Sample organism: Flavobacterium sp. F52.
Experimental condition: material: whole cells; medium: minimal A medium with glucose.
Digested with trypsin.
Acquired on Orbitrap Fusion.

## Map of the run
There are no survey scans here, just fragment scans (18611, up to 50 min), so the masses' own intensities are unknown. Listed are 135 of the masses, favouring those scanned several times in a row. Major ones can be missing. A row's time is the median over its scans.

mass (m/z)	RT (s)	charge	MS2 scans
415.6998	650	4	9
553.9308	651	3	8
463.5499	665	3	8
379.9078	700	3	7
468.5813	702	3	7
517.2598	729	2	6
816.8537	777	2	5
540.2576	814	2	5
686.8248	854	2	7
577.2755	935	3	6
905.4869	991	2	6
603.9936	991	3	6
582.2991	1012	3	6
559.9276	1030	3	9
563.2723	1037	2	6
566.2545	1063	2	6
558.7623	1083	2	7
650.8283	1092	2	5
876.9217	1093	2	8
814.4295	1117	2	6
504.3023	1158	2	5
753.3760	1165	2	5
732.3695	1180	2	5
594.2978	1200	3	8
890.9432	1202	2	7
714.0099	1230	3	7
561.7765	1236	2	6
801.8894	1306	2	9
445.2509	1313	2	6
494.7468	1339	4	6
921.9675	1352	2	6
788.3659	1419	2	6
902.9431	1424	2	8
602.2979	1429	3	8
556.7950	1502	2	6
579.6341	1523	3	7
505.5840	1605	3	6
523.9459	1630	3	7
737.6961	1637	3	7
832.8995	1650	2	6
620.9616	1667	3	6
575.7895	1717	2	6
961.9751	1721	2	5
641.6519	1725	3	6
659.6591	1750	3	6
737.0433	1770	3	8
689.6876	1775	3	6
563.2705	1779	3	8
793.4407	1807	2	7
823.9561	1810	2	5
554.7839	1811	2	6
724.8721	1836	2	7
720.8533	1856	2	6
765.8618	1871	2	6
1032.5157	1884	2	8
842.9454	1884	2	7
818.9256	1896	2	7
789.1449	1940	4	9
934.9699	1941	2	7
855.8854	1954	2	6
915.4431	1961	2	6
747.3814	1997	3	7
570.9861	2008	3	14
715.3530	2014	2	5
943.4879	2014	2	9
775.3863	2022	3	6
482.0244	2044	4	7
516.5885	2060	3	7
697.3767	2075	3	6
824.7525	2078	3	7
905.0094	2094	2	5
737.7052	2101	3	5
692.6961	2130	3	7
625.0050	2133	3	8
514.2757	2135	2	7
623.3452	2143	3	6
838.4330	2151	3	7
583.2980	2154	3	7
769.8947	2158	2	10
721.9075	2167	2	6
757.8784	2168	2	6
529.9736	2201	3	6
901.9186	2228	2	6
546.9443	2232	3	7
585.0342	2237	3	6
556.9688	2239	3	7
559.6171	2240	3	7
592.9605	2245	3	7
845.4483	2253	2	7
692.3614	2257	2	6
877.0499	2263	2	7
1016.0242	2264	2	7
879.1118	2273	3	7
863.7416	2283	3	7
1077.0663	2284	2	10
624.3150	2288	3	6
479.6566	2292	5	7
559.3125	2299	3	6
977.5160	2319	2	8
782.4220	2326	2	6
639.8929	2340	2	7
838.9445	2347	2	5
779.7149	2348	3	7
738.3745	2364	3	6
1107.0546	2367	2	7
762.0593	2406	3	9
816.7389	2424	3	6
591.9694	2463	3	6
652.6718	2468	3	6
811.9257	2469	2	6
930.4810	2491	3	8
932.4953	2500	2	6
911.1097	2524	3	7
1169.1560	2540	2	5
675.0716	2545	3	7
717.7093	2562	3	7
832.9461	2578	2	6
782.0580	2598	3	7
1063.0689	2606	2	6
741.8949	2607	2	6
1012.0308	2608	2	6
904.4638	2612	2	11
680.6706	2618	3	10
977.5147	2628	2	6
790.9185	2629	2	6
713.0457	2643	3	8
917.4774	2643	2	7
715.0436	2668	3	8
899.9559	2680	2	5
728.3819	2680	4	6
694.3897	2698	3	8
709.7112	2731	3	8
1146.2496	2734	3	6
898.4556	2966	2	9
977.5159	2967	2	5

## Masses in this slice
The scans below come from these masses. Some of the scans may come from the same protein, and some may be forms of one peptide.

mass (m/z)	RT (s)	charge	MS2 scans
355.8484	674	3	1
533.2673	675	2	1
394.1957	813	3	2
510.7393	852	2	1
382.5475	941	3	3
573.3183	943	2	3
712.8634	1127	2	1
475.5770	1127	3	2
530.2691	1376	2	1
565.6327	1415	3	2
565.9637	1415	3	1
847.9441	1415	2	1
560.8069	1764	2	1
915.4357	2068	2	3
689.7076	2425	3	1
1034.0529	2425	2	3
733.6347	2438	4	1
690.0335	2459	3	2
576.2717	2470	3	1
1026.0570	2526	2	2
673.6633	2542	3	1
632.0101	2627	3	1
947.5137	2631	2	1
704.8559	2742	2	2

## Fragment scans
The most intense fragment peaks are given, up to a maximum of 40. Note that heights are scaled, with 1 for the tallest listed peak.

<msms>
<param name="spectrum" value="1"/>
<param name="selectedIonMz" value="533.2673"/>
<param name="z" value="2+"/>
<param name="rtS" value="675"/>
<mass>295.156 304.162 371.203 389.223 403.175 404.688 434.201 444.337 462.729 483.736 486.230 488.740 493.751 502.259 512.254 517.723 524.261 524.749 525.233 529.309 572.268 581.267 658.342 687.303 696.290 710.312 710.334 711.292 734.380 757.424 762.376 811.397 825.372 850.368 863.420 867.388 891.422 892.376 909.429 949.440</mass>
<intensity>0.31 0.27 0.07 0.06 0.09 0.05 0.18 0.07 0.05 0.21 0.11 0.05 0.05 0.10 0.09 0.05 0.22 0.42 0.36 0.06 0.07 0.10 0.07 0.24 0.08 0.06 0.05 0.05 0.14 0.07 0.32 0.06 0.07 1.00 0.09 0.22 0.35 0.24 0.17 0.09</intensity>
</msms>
Fragment assignments: y4²⁺ 295.156, y2 304.162, y6²⁺ 434.201, y7²⁺ 483.736, prec-H2O²⁺ 524.261, prec-NH3²⁺ 524.749, y5-NH3 687.303, a6 734.380, b6 762.376, y6-NH3 850.368, a7 863.420, y6 867.388, b7 891.422, y7-NH3 949.440
Best match: VVYDREER [98%]
From: DUF1852 domain containing protein (BB050_02807, A0AAC9D0V7, Flavobacterium anhuiense)
Probable second peptide in the scan: RVDDAYGDR (2+), giving b3 371.203, b4 486.230, y5 581.267, y6 696.290, b8 892.376

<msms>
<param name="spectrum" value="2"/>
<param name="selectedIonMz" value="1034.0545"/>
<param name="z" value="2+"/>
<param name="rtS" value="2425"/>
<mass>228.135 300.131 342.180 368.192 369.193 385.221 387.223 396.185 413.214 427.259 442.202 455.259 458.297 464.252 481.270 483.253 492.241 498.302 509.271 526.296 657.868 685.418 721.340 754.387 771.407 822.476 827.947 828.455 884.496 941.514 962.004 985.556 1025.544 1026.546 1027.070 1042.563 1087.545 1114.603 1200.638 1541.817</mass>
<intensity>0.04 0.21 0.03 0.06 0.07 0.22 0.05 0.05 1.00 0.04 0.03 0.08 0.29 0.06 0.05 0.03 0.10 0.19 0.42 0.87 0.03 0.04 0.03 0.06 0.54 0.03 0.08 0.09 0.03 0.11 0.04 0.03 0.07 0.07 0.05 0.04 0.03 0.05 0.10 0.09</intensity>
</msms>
Fragment assignments: int NL 228.135, b3 300.131, a4 385.221, b4-NH3 396.185, b4 413.214, int NNLI 455.259, y4 458.297, a5 498.302, b5-NH3 509.271, b5 526.296, y6 685.418, b7 754.387, y14²⁺ 771.407, y15²⁺ 827.947, y15²⁺ iso1 828.455, y16²⁺ 884.496, y17²⁺ 941.514, y8 985.556, b10 1025.544, b10 iso1 1026.546, y9 1042.563, y11 1200.638, y14 1541.817
Best match: ANNLIPMLSAGFH(+15.99)NIPLTK [85%]; else ANNLIPM(+15.99)LSAGFHNIPLTK [10%]

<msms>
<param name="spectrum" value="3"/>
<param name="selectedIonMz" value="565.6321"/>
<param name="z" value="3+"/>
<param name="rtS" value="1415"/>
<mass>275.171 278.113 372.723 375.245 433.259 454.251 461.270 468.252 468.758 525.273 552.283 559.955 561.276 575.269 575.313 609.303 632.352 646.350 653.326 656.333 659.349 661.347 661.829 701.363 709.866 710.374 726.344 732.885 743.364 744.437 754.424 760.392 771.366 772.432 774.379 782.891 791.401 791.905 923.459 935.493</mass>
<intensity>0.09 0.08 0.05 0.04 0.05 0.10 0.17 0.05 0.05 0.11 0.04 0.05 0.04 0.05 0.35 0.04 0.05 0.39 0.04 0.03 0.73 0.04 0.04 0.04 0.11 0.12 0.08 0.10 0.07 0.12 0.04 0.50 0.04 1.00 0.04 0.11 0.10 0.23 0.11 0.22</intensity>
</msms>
Fragment assignments: y3 275.171, int YN 278.113, b3 433.259, y5 461.270, b7²⁺ 468.252, b8²⁺ 525.273, b9-NH3²⁺ 552.283, prec-NH3³⁺ 559.955, y6 575.313, b10-NH3²⁺ 609.303, y7 646.350, b5 659.349, y13-NH3²⁺ 701.363, y13²⁺ 709.866, y13²⁺ iso1 710.374, y8-NH3 743.364, a6 744.437, b6-H2O 754.424, y8 760.392, b6 772.432, y14-NH3²⁺ 782.891, y14²⁺ 791.401, y9 923.459, b7 935.493
Best match: IYRPEIYNANSVAGK [99%]
From: DUF1852 domain containing protein (BB050_02807, A0AAC9D0V7, Flavobacterium anhuiense)

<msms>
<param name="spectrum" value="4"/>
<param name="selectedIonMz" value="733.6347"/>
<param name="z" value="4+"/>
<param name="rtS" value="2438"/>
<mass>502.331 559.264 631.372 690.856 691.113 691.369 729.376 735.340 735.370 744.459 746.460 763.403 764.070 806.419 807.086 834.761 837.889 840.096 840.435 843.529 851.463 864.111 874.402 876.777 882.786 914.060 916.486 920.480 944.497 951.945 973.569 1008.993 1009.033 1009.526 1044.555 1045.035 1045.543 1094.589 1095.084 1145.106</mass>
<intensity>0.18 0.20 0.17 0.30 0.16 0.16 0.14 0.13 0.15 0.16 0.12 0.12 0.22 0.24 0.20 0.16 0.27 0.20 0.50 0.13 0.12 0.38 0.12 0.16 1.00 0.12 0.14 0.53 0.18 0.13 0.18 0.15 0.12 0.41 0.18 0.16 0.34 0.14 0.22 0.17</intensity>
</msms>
Fragment assignments: y4 502.331, y5 631.372, prec-NH3⁴⁺ 729.376, y6 744.459, y19³⁺ 763.403, y20³⁺ 806.419, y21³⁺ 840.096, y21³⁺ iso1 840.435, y7 843.529, y14²⁺ 851.463, b16²⁺ 874.402, y23³⁺ 882.786, y24³⁺ 920.480, y16²⁺ 1009.033, y17²⁺ 1044.555
Best match: TALGATETVAWEHHENVLEVIENLKK [99%]
From: tRNA/rRNA methyltransferase SpoU (NU08_4077, A0A444VTJ1, Flavobacterium anhuiense)

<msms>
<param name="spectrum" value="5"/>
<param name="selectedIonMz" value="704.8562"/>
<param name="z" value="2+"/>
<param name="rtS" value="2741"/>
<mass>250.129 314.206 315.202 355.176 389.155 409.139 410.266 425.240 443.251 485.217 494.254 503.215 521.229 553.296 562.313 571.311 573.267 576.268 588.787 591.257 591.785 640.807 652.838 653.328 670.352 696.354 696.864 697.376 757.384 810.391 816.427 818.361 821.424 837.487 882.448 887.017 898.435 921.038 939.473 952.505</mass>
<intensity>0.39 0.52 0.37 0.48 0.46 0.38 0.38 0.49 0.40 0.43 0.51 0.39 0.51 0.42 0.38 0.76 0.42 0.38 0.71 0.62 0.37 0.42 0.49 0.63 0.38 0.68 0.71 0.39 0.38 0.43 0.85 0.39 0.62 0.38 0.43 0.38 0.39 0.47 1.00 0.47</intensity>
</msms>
Fragment assignments: b3 314.206, b4-H2O 425.240, b4 443.251, y4 494.254, b5-H2O 553.296, b5 571.311, prec-NH3²⁺ 696.354, b6 757.384, b8-NH3 898.435
Best match: SLLEQWSANFTL [90%]
From: DUF1852 domain containing protein (BB050_02807, A0AAC9D0V7, Flavobacterium anhuiense)

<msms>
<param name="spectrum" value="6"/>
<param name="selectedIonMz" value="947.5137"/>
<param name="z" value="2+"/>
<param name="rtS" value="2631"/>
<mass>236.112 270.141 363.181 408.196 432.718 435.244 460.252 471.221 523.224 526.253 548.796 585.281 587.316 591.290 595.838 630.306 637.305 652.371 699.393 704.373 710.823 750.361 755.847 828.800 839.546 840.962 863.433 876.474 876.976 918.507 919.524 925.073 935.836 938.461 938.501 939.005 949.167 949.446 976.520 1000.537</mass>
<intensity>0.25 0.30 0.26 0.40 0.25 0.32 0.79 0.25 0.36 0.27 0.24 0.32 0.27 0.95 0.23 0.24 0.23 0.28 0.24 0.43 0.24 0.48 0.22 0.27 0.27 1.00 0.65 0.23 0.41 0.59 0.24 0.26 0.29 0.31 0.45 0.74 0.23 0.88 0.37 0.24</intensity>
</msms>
Fragment assignments: b5 408.196, y5 460.252, b6 523.224, b12-NH3²⁺ 587.316, y6 591.290, b12²⁺ 595.838, b13²⁺ 652.371, y7 704.373, b8 750.361, y16²⁺ 840.962, b9 863.433, y17²⁺ 876.474, y17²⁺ iso1 876.976, y9 918.507, prec-H2O²⁺ 938.501, prec-NH3²⁺ 939.005, b10 976.520
Best match: AAAHGDINLITLLMGAQGK [99%]
From: 2OG-Fe(II) oxygenase (NU08_2252, A0A444VYT6, Flavobacterium anhuiense)

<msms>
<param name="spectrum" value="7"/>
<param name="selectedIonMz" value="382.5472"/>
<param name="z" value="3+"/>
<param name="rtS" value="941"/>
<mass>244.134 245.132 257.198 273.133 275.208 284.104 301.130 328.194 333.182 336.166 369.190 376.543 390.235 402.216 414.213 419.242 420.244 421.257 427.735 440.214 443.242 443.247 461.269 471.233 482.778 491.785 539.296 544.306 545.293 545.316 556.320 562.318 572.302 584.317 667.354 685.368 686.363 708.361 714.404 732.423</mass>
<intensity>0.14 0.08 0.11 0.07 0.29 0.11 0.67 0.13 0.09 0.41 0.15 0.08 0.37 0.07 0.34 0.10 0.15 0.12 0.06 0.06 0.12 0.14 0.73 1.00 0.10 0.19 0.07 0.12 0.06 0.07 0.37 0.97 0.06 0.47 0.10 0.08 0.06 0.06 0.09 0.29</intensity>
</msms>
Fragment assignments: y2-H2O 257.198, a2 273.133, y2 275.208, b2 301.130, y9³⁺ 328.194, prec-H2O³⁺ 376.543, y3 390.235, b3 414.213, int HLGL 421.257, a4 443.242, y4 461.269, b4 471.233, y9-H2O²⁺ 482.778, y9²⁺ 491.785, y5-H2O 544.306, y5-NH3 545.293, a5 556.320, y5 562.318, b5 584.317, b6-H2O 667.354, b6 685.368, y7-H2O 714.404, y7 732.423
Best match: YHLGLTADKK [99%]

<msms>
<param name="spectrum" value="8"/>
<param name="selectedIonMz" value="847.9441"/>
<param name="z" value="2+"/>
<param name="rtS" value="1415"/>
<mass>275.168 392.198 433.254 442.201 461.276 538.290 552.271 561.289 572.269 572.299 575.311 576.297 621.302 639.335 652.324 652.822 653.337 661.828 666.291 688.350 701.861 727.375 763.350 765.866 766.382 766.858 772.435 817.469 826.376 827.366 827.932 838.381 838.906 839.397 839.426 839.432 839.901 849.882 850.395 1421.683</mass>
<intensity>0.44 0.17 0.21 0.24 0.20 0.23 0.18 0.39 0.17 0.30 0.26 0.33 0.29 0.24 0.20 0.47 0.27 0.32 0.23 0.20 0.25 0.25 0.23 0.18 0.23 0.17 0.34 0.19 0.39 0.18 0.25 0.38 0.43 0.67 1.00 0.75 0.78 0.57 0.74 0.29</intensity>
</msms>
The same neutral mass as scan 3, in a different charge state and at about the same time. The peaks in common include that scan's b3, b6, y3, y5 and y6.
Fragment assignments: y3 275.168, b3 433.254, y5 461.276, b9-NH3²⁺ 552.271, y6 575.311, b11-H2O²⁺ 652.324, b11-NH3²⁺ 652.822, b12-H2O²⁺ 701.861, b14-NH3²⁺ 766.382, b6 772.435, prec-NH3²⁺ 839.432
Best match: IYRPEIYNANSVAGK [90%]
From: DUF1852 domain containing protein (BB050_02807, A0AAC9D0V7, Flavobacterium anhuiense)

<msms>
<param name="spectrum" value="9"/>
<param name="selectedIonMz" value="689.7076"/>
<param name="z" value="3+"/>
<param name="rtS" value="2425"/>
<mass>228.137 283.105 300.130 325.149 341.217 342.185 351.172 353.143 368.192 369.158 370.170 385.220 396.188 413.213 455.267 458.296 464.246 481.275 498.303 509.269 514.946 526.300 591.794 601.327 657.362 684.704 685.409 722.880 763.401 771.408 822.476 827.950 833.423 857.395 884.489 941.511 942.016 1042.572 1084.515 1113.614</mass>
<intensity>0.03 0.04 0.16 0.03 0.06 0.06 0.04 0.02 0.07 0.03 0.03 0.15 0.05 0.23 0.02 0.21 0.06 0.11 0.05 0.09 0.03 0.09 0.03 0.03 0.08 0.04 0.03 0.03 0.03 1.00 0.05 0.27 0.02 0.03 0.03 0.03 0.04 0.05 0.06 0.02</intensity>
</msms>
The same neutral mass as scan 2, in a different charge state and at about the same time. A modification may sit on another residue here, which would move the fragments between the two sites. Recurring here: scan 2's b3, b4, b5, y4, y14²⁺, y15²⁺, y16²⁺ and y17²⁺.
Fragment assignments: b3-NH3 283.105, b3 300.130, int NLI 341.217, a4 385.220, b4-NH3 396.188, b4 413.213, y4 458.296, a5 498.303, b5-NH3 509.269, b5 526.300, y13²⁺ 722.880, y14²⁺ 771.408, y7 822.476, y15²⁺ 827.950, y16²⁺ 884.489, y17²⁺ 941.511, y17²⁺ iso1 942.016
Best match: ANNLIPM(+15.99)LSAGFHNIPLTK [90%]

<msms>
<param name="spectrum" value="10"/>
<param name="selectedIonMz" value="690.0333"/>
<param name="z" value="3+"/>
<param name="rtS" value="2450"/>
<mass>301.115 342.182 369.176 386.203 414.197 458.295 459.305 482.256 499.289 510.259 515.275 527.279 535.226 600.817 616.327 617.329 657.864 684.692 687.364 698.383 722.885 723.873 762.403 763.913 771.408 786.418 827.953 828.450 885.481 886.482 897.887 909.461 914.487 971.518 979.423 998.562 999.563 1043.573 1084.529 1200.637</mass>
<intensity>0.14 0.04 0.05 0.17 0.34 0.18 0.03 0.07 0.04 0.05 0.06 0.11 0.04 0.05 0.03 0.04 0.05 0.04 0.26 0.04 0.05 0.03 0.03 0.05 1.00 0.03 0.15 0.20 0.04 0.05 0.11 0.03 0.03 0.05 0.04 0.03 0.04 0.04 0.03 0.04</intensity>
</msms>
Fragment assignments: b3 301.115, a4 386.203, b4 414.197, y4 458.295, a5 499.289, b5-NH3 510.259, b5 527.279, y13²⁺ 722.885, y14-H2O²⁺ 762.403, y14²⁺ 771.408, y15²⁺ 827.953, y15²⁺ iso1 828.450
Best match: AN(+0.98)NLIPM(+15.99)LSAGFHNIPLTK [35%]; else ANN(+0.98)LIPM(+15.99)LSAGFHNIPLTK [35%]; else AN(+0.98)NLIPMLSAGFH(+15.99)NIPLTK [15%]

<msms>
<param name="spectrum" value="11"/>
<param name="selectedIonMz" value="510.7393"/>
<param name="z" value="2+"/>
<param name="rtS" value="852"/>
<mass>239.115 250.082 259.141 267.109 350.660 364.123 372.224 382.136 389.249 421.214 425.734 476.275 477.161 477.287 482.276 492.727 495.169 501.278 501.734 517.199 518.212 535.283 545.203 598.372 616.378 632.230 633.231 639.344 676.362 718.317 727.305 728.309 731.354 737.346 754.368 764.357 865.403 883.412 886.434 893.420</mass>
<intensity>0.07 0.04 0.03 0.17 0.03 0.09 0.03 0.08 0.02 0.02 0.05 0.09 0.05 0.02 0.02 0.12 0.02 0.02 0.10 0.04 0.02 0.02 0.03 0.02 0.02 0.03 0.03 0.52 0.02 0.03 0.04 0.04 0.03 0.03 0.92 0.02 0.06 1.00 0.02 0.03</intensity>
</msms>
Fragment assignments: a2 239.115, y2-NH3 259.141, b2 267.109, b3-H2O 364.123, y3-NH3 372.224, b3 382.136, y3 389.249, y4 476.275, int EDYS 495.169, prec-H2O²⁺ 501.734, a4 517.199, b4 545.203, b5 632.230, y5 639.344, b6-H2O 727.305, y6-NH3 737.346, y6 754.368, y7-H2O 865.403, y7 883.412
Best match: HEDYSLTR [99%]
From: DUF1852 domain containing protein (BB050_02807, A0AAC9D0V7, Flavobacterium anhuiense)

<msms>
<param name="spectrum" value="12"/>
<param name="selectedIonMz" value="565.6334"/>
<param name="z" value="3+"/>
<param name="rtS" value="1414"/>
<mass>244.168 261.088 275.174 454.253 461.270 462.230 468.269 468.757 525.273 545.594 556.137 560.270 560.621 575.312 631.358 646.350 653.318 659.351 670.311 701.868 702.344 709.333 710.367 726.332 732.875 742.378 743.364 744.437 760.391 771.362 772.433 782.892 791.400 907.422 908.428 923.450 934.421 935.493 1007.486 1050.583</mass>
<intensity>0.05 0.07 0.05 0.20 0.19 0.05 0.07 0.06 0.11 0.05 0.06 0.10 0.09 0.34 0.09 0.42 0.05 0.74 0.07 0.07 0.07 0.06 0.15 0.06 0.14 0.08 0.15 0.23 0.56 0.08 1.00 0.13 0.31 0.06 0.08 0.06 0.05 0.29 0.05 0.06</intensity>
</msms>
Same precursor as scan 3 and at about the same time. Recurring here: that scan's b8²⁺, y3, y5, y6, y7, y8, y9 and y14²⁺.
Fragment assignments: y3 275.174, y5 461.270, y9²⁺ 462.230, b8²⁺ 525.273, y6 575.312, y7 646.350, b5 659.351, b12-NH3²⁺ 702.344, y8-H2O 742.378, y8-NH3 743.364, a6 744.437, y8 760.391, b6 772.433, y14-NH3²⁺ 782.892, y14²⁺ 791.400, y9 923.450, b7 935.493
Best match: IYRPEIYNANSVAGK [99%]
From: DUF1852 domain containing protein (BB050_02807, A0AAC9D0V7, Flavobacterium anhuiense)

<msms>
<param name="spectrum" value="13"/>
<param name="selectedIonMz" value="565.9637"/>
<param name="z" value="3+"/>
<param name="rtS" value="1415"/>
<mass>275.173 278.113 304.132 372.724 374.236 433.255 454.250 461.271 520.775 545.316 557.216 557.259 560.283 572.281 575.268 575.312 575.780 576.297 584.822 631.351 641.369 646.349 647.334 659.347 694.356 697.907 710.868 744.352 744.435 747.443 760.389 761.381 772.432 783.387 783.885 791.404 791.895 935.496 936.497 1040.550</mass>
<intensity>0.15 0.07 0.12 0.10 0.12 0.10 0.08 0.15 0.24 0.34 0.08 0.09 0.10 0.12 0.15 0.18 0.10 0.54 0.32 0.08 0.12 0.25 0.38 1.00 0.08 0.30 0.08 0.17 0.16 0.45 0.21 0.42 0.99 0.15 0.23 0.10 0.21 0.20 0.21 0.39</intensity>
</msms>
Compared with scan 12, this peptide measures about 0.99 Da heavier. Recurring here: that scan's b5, b6, b7, y3 and y5. Shifted by that mass, divided by the ion's charge: that scan's y6 to 576.297, y7 to 647.334, y8 to 761.381, y14²⁺ to 791.895.
Fragment assignments: y3 275.173, int YN 278.113, y4 374.236, b3 433.255, y5 461.271, prec-NH3³⁺ 560.283, y11-NH3²⁺ 575.268, y6 576.297, a5 631.351, y7 647.334, b5 659.347, y8-NH3 744.352, a6 744.435, y8 761.381, b6 772.432, y14-NH3²⁺ 783.387, y14-NH3²⁺ iso1 783.885, y14²⁺ 791.895, b7 935.496, b7 iso1 936.497
Best match: IYRPEIYNAN(+0.98)SVAGK [95%]
From: DUF1852 domain containing protein (BB050_02807, A0AAC9D0V7, Flavobacterium anhuiense)

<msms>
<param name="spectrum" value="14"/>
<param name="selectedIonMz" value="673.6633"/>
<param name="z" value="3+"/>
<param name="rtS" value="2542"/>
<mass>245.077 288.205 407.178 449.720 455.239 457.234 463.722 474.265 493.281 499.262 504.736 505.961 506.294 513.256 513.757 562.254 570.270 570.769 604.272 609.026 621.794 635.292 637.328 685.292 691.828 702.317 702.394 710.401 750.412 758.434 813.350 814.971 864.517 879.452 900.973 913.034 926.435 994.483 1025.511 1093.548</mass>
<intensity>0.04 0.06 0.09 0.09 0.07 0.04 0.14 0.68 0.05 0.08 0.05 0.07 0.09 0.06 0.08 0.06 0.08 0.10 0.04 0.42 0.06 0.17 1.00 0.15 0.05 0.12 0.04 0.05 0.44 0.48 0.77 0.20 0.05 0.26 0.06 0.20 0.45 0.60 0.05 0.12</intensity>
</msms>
Fragment assignments: int DE 245.077, y2 288.205, b7²⁺ 407.178, b4 455.239, y4-NH3 457.234, b8²⁺ 463.722, y4 474.265, b9-NH3²⁺ 504.736, b9²⁺ 513.256, b9²⁺ iso1 513.757, b10-NH3²⁺ 562.254, b5 570.270, b10²⁺ 570.769, b11²⁺ 635.292, y5 637.328, b6 685.292, b12²⁺ 691.828, y6 750.412, b7 813.350, y7 879.452, b8 926.435, y8 994.483, b9 1025.511, y9 1093.548
Best match: GHFLDDQLVDELYGEIR [99%]
From: 2OG-Fe(II) oxygenase (NU08_2252, A0A444VYT6, Flavobacterium anhuiense) (or a close relative)

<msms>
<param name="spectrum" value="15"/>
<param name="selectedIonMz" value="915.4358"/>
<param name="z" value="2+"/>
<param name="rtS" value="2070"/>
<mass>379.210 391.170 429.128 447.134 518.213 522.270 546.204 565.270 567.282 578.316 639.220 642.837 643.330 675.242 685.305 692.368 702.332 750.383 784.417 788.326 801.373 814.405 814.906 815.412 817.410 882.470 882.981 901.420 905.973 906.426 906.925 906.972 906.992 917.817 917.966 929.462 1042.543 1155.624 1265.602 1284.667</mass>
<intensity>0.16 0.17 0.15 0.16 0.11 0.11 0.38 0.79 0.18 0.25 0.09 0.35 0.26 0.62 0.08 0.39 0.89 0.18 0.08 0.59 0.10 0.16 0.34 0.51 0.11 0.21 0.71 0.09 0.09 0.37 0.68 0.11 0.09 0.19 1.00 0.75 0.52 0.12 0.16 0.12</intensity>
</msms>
Fragment assignments: y3 379.210, b4-H2O 429.128, b4 447.134, b5 546.204, y5 565.270, y10²⁺ 578.316, y11²⁺ 642.837, b6 675.242, y6-NH3 685.305, y12²⁺ 692.368, y6 702.332, b7 788.326, y14²⁺ 814.405, y7 815.412, b8 901.420, prec-H2O²⁺ 906.426, prec-NH3²⁺ 906.925, y8 929.462, y9 1042.543, y10 1155.624, b11 1265.602, y11 1284.667
Best match: SDEDVEILNIHGEGFR [99%]

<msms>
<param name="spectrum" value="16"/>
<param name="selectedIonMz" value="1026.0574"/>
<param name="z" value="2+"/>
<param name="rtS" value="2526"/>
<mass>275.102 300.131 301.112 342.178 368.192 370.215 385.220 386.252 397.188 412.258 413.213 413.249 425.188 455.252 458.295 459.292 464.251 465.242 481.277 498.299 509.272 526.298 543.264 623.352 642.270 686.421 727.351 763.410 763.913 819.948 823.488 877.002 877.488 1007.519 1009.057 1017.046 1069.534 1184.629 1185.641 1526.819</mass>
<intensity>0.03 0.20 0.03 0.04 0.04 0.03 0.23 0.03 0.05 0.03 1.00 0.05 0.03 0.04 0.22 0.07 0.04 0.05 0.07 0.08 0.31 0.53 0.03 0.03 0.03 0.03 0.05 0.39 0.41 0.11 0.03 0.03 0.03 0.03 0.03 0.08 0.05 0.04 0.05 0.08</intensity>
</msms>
Compared with scan 2, the neutral mass is about 15.99 Da lighter. The peaks in common include scan 2's b3, b4, b5 and y4. Shifted by that mass, divided by the ion's charge: that scan's y11 to 1184.629, y14²⁺ to 763.410, y15²⁺ to 819.948.
Fragment assignments: b3 300.131, int NNL 342.178, a4 385.220, b4 413.213, y4 458.295, a5 498.299, b5-NH3 509.272, b5 526.298, b6 623.352, y14²⁺ 763.410, y14²⁺ iso1 763.913, y15²⁺ 819.948, b10-H2O 1007.519, prec-H2O²⁺ 1017.046, y11 1184.629, y11 iso1 1185.641
Best match: ANNLIPMLSAGFHNIPLTK [90%]

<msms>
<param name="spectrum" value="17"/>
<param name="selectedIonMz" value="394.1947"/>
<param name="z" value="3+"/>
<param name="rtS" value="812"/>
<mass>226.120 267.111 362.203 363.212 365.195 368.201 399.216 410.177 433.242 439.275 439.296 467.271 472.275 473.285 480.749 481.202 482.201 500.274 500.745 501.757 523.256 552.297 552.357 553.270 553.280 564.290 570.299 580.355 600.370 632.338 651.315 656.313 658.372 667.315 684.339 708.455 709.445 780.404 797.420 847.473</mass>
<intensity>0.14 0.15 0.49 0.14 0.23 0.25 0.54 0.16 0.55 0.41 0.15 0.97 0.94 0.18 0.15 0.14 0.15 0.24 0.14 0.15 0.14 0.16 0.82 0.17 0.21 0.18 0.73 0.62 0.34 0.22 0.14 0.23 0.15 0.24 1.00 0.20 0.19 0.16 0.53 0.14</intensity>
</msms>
Fragment assignments: y3 362.203, int LNH 365.195, y7²⁺ 399.216, int NHAS 410.177, y4 433.242, y8²⁺ 480.749, y9-NH3²⁺ 500.745, y5-H2O 552.297, y5-NH3 553.270, y5 570.299, y6-NH3 667.315, y6 684.339, y7-NH3 780.404, y7 797.420
Best match: YGYLNHASQK [99%]
From: Ribosomal N-acetyltransferase YdaF (ydaF_3, A0AAC9GIA6, Flavobacterium anhuiense)
Probable second peptide in the scan: GRPGVIKPIDK (3+), giving b4 368.201, b5 467.271, y4 472.275, b6 580.355, y5 600.370, b7 708.455

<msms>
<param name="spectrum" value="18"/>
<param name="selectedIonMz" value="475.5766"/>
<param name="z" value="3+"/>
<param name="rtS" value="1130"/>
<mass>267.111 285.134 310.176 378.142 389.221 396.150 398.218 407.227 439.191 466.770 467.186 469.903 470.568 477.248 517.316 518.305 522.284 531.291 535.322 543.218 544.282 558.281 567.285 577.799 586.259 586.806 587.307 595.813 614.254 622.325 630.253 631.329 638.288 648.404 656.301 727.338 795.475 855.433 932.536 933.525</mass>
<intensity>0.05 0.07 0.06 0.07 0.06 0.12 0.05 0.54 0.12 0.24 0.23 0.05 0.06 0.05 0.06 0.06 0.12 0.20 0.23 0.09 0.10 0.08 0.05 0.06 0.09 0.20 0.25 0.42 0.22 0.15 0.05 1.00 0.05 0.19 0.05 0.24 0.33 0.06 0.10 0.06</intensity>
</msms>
Fragment assignments: int HF 285.134, y2 310.176, int EEH-H2O 378.142, y3-H2O 389.221, int EEH 396.150, int HFI 398.218, y3 407.227, y7²⁺ 466.770, int AEEH 467.186, prec-NH3³⁺ 469.903, y4-H2O 517.316, y8-H2O²⁺ 522.284, y8²⁺ 531.291, y4 535.322, int EEHF 543.218, b9²⁺ 558.281, y9-H2O²⁺ 586.806, y9-NH3²⁺ 587.307, y9²⁺ 595.813, y10-H2O²⁺ 622.325, b5 630.253, y10²⁺ 631.329, y5 648.404, y6 795.475, y7 932.536
Best match: YAEEHFIKPYK [99%]
From: DUF1852 domain containing protein (BB050_02807, A0AAC9D0V7, Flavobacterium anhuiense)

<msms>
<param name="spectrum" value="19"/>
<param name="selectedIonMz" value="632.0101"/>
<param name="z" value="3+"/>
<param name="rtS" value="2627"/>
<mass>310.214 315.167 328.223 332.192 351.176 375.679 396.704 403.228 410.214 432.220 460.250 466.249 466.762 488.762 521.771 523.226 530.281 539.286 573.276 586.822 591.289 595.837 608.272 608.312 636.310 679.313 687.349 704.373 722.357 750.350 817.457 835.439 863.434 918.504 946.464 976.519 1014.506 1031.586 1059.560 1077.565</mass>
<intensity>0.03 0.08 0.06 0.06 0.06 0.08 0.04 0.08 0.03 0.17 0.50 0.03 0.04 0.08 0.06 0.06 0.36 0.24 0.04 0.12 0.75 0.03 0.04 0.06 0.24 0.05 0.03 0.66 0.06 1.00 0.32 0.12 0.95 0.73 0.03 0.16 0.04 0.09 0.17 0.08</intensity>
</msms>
The same neutral mass as scan 6, in a different charge state and at about the same time. Shared peaks include that scan's b6, b8, b9, b10, y5, y6, y7 and y9.
Fragment assignments: int LIT-H2O 310.214, y3-NH3 315.167, int LIT 328.223, y3 332.192, b4 351.176, b8²⁺ 375.679, y4 403.228, b9²⁺ 432.220, y5 460.250, b10²⁺ 488.762, b6 523.226, b11-H2O²⁺ 530.281, b11²⁺ 539.286, b12-H2O²⁺ 586.822, y6 591.289, a7 608.312, b7 636.310, y7-NH3 687.349, y7 704.373, a8 722.357, b8 750.350, y8 817.457, a9 835.439, b9 863.434, y9 918.504, b10 976.519, y10 1031.586, b11-H2O 1059.560, b11 1077.565
Best match: AAAHGDINLITLLMGAQGK [99%]
From: 2OG-Fe(II) oxygenase (NU08_2252, A0A444VYT6, Flavobacterium anhuiense)

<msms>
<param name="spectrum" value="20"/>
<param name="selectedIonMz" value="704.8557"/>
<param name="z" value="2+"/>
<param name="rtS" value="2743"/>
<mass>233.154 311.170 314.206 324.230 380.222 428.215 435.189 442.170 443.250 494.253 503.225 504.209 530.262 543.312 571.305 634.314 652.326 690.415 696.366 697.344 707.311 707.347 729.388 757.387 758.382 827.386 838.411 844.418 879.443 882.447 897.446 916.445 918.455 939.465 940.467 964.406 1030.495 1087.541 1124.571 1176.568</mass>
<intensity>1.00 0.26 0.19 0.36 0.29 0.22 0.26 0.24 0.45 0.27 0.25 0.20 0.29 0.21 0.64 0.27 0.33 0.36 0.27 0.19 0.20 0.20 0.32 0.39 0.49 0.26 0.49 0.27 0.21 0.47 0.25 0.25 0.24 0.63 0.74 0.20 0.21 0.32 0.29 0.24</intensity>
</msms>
Same precursor as scan 5 and at about the same time. Recurring here: that scan's b3, b4, b5, b6 and y4.
Fragment assignments: y2 233.154, b3 314.206, y3 380.222, b4 443.250, y4 494.253, a5 543.312, b5 571.305, y6-H2O 634.314, y6 652.326, a6 729.388, b6 757.387, b7-NH3 827.386, y7 838.411, b7 844.418, b8-H2O 897.446, b10 1176.568
Best match: SLLEQWSANFTL [99%]
From: DUF1852 domain containing protein (BB050_02807, A0AAC9D0V7, Flavobacterium anhuiense)

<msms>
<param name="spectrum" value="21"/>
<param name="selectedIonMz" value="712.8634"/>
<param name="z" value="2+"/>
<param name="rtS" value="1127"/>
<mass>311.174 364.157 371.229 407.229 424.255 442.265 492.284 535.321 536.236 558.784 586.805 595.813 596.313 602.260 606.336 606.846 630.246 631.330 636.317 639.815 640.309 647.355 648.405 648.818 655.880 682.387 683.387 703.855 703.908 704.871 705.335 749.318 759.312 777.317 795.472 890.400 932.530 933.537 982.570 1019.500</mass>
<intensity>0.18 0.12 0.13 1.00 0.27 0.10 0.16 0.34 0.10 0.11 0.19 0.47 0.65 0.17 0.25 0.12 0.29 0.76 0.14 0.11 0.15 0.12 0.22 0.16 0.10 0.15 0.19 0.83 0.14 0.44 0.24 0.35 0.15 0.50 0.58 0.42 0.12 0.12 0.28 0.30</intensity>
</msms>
The same neutral mass as scan 18, in a different charge state and at about the same time. The peaks in common include that scan's b5, y3, y4, y5, y6, y7, y9²⁺ and y10²⁺.
Fragment assignments: y3 407.229, y4 535.321, y9-H2O²⁺ 586.805, y9²⁺ 595.813, y9²⁺ iso1 596.313, b5 630.246, y10²⁺ 631.330, y5 648.405, prec-H2O²⁺ 703.855, a6 749.318, b6-H2O 759.312, b6 777.317, y6 795.472, b7 890.400, y7 932.530, y7 iso1 933.537
Best match: YAEEHFIKPYK [99%]
From: DUF1852 domain containing protein (BB050_02807, A0AAC9D0V7, Flavobacterium anhuiense)

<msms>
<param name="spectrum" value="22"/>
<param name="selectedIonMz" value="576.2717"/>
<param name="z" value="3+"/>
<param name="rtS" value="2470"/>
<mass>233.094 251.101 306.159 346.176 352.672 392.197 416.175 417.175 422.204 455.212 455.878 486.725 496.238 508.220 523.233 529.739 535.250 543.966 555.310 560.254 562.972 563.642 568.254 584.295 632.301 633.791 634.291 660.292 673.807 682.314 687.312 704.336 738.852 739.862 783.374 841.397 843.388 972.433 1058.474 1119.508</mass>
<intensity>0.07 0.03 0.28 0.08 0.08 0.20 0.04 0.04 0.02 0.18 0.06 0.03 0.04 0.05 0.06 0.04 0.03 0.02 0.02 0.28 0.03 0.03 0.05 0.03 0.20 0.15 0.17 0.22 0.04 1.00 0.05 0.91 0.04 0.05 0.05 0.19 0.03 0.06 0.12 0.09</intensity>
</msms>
Fragment assignments: b2-H2O 233.094, b2 251.101, y2 306.159, b3-H2O 346.176, y6²⁺ 352.672, int PFF 392.197, int FMH 416.175, y11³⁺ 455.212, y8²⁺ 486.725, y4 508.220, int PFFM 523.233, y9²⁺ 560.254, y10²⁺ 633.791, y10²⁺ iso1 634.291, int PFFMH 660.292, y11-NH3²⁺ 673.807, y11²⁺ 682.314, y6-NH3 687.312, y6 704.336, y12²⁺ 738.852, y7 841.397, y8 972.433, y9 1119.508
Best match: YSIPFFMHPVSDMR [99%]
From: 2OG-Fe(II) oxygenase (NU08_2252, A0A444VYT6, Flavobacterium anhuiense)

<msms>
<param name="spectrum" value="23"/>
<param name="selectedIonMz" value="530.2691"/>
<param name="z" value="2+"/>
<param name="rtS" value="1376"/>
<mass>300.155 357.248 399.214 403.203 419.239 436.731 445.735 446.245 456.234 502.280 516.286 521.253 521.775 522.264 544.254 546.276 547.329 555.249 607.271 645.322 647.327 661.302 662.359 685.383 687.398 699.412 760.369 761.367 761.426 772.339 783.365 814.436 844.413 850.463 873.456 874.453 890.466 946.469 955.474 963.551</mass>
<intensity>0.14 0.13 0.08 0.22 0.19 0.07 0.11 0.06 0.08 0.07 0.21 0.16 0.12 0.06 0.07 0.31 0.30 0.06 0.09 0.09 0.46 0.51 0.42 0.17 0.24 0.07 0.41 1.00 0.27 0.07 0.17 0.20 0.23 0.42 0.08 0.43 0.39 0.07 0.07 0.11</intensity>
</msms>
Fragment assignments: y3 403.203, y4 516.286, b5 544.254, y5 647.327, y6 761.367, y7 874.453
Best match: NALNMINNR [99%]
From: DUF1852 domain containing protein (BB050_02807, A0AAC9D0V7, Flavobacterium anhuiense)
Probable second peptide in the scan: GIEVDKFPR (2+), giving b3 300.155, y3 419.239, y4 547.329, y5 662.359, y6 761.426, y7 890.466

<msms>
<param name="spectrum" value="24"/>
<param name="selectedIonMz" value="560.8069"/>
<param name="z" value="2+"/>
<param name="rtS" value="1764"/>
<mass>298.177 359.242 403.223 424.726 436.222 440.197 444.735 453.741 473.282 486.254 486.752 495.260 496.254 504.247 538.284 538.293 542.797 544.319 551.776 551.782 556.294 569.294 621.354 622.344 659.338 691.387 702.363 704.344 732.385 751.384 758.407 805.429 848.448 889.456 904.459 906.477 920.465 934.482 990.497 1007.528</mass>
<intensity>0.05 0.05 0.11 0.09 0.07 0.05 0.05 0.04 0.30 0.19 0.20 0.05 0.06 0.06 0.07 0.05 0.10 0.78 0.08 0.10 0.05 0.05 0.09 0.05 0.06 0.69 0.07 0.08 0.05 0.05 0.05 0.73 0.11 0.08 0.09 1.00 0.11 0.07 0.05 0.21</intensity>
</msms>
Fragment assignments: b3-H2O 298.177, y3 359.242, y8-H2O²⁺ 444.735, y8²⁺ 453.741, y4 473.282, y9-H2O²⁺ 495.260, y5 544.319, y6 691.387, y7 805.429, y8-NH3 889.456, y8 906.477, y9-NH3 990.497, y9 1007.528
Best match: LTTNFANLAR [99%]
From: DUF1852 domain containing protein (BB050_02807, A0AAC9D0V7, Flavobacterium anhuiense)

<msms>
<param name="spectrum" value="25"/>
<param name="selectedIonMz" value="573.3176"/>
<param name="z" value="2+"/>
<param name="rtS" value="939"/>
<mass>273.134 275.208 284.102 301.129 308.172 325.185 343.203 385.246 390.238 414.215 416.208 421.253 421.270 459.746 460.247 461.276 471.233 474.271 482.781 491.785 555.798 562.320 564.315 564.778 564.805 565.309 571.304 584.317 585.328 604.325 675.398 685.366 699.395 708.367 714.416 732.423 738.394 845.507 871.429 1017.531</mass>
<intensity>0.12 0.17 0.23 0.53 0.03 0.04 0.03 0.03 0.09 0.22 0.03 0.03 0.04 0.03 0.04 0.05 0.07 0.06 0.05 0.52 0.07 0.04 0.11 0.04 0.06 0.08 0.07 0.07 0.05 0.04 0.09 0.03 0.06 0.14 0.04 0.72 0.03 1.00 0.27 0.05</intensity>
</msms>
Same neutral mass as scan 7, in a different charge state and at about the same time. Shared peaks include that scan's b5, b6, y2, y3, y4, y5, y7 and y9²⁺.
Fragment assignments: a2 273.134, y2 275.208, b2 301.129, int HLG 308.172, int LGLT 385.246, y3 390.238, b3 414.215, int HLGL 421.253, y4 461.276, b4 471.233, y9-H2O²⁺ 482.781, y9²⁺ 491.785, y5 562.320, prec-H2O²⁺ 564.315, prec-NH3²⁺ 564.805, prec-NH3²⁺ iso1 565.309, b5 584.317, y6 675.398, b6 685.366, y7-H2O 714.416, y7 732.423, b7-H2O 738.394, y8 845.507, b8 871.429
Best match: YHLGLTADKK [99%]

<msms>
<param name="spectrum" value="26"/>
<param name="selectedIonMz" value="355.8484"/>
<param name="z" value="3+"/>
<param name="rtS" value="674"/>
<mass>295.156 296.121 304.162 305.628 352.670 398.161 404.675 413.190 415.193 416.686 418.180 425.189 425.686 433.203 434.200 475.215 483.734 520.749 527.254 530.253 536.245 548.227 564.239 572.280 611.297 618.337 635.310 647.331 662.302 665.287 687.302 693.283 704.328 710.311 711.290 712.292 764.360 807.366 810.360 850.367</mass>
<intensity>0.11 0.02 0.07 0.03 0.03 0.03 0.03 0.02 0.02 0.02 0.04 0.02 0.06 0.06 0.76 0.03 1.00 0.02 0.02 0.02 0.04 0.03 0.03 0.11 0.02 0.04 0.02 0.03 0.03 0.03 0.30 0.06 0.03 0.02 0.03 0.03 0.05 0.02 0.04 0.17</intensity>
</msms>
The same neutral mass as scan 1, at another charge and at about the same time. Shared peaks include that scan's y2, y4²⁺, y6²⁺ and y7²⁺.
Fragment assignments: y4²⁺ 295.156, y2 304.162, y5²⁺ 352.670, y3-H2O 415.193, y6-NH3²⁺ 425.686, y3 433.203, y6²⁺ 434.200, y7²⁺ 483.734, int YDRE 564.239, y4-NH3 572.280, y5-NH3 687.302, y5 704.328, y6-NH3 850.367
Best match: VVYDREER [99%]
From: DUF1852 domain containing protein (BB050_02807, A0AAC9D0V7, Flavobacterium anhuiense)

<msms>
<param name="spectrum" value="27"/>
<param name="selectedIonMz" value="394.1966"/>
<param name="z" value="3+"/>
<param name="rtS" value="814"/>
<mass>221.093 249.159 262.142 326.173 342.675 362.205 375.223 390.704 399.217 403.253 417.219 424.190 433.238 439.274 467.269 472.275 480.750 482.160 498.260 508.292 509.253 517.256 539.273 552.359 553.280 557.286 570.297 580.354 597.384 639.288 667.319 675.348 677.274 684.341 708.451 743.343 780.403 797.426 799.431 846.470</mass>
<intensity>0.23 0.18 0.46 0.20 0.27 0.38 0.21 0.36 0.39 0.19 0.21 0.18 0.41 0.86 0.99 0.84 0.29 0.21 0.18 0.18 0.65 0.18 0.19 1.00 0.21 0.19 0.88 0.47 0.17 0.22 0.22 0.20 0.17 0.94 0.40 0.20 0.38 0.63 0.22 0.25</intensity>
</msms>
The same precursor as scan 17 and at about the same time. Shared peaks include scan 17's y3, y4, y5, y6, y7, y7²⁺ and y8²⁺.
Fragment assignments: b2 221.093, y6²⁺ 342.675, y3 362.205, y7-NH3²⁺ 390.704, y7²⁺ 399.217, int HASQ 424.190, y4 433.238, y8²⁺ 480.750, y9²⁺ 509.253, y5-NH3 553.280, y5 570.297, y6-NH3 667.319, y6 684.341, y7-NH3 780.403, y7 797.426
Best match: YGYLNHASQK [99%]
From: Ribosomal N-acetyltransferase YdaF (ydaF_3, A0AAC9GIA6, Flavobacterium anhuiense)
Probable second peptide in the scan: GRPGVIKPIDK (3+), giving y2 262.142, y3 375.223, b5 467.269, y4 472.275, b6 580.354, b7 708.451

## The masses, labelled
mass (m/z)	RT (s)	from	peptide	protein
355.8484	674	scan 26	VVYDREER	DUF1852 domain containing protein (A0AAC9D0V7)
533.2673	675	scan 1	VVYDREER	DUF1852 domain containing protein (A0AAC9D0V7)
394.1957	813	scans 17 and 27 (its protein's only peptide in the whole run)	YGYLNHASQK	Ribosomal N-acetyltransferase YdaF (A0AAC9GIA6) (rests on one peptide)
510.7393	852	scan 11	HEDYSLTR	DUF1852 domain containing protein (A0AAC9D0V7)
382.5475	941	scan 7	YHLGLTADKK	-
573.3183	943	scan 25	YHLGLTADKK	-
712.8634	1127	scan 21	YAEEHFIKPYK	DUF1852 domain containing protein (A0AAC9D0V7)
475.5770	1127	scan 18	YAEEHFIKPYK	DUF1852 domain containing protein (A0AAC9D0V7)
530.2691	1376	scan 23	NALNMINNR	DUF1852 domain containing protein (A0AAC9D0V7)
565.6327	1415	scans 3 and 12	IYRPEIYNANSVAGK	DUF1852 domain containing protein (A0AAC9D0V7)
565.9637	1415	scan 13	IYRPEIYNAN(+0.98)SVAGK	DUF1852 domain containing protein (A0AAC9D0V7)
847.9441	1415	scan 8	IYRPEIYNANSVAGK	DUF1852 domain containing protein (A0AAC9D0V7)
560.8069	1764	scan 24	LTTNFANLAR	DUF1852 domain containing protein (A0AAC9D0V7)
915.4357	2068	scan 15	SDEDVEILNIHGEGFR	-
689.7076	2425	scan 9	ANNLIPM(+15.99)LSAGFHNIPLTK	-
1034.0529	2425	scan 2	ANNLIPMLSAGFH(+15.99)NIPLTK (site uncertain)	-
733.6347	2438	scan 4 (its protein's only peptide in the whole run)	TALGATETVAWEHHENVLEVIENLKK	tRNA/rRNA methyltransferase SpoU (A0A444VTJ1) (rests on one peptide)
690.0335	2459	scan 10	AN(+0.98)NLIPM(+15.99)LSAGFHNIPLTK (site uncertain)	-
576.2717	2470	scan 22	YSIPFFMHPVSDMR	2OG-Fe(II) oxygenase (A0A444VYT6)
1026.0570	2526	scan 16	ANNLIPMLSAGFHNIPLTK	-
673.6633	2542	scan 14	GHFLDDQLVDELYGEIR	2OG-Fe(II) oxygenase (A0A444VYT6) (or a close relative)
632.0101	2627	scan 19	AAAHGDINLITLLMGAQGK	2OG-Fe(II) oxygenase (A0A444VYT6)
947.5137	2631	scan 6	AAAHGDINLITLLMGAQGK	2OG-Fe(II) oxygenase (A0A444VYT6)
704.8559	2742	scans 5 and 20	SLLEQWSANFTL	DUF1852 domain containing protein (A0AAC9D0V7)

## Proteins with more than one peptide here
- Scans 1, 3, 5, 8, 11, 12, 13, 18, 20, 21, 23, 24 and 26: 7 peptides of DUF1852 domain containing protein (BB050_02807, A0AAC9D0V7, Flavobacterium anhuiense). These scans cover residues 49-58, 68-76, 281-295, 303-318 and 328-350 of its 350 residues.
- Scans 6, 14, 19 and 22: 3 peptides of 2OG-Fe(II) oxygenase (NU08_2252, A0A444VYT6, Flavobacterium anhuiense). These scans cover residues 41-57, 191-209 and 266-279 of its 316 residues. 1 of the peptides could also come from a close relative.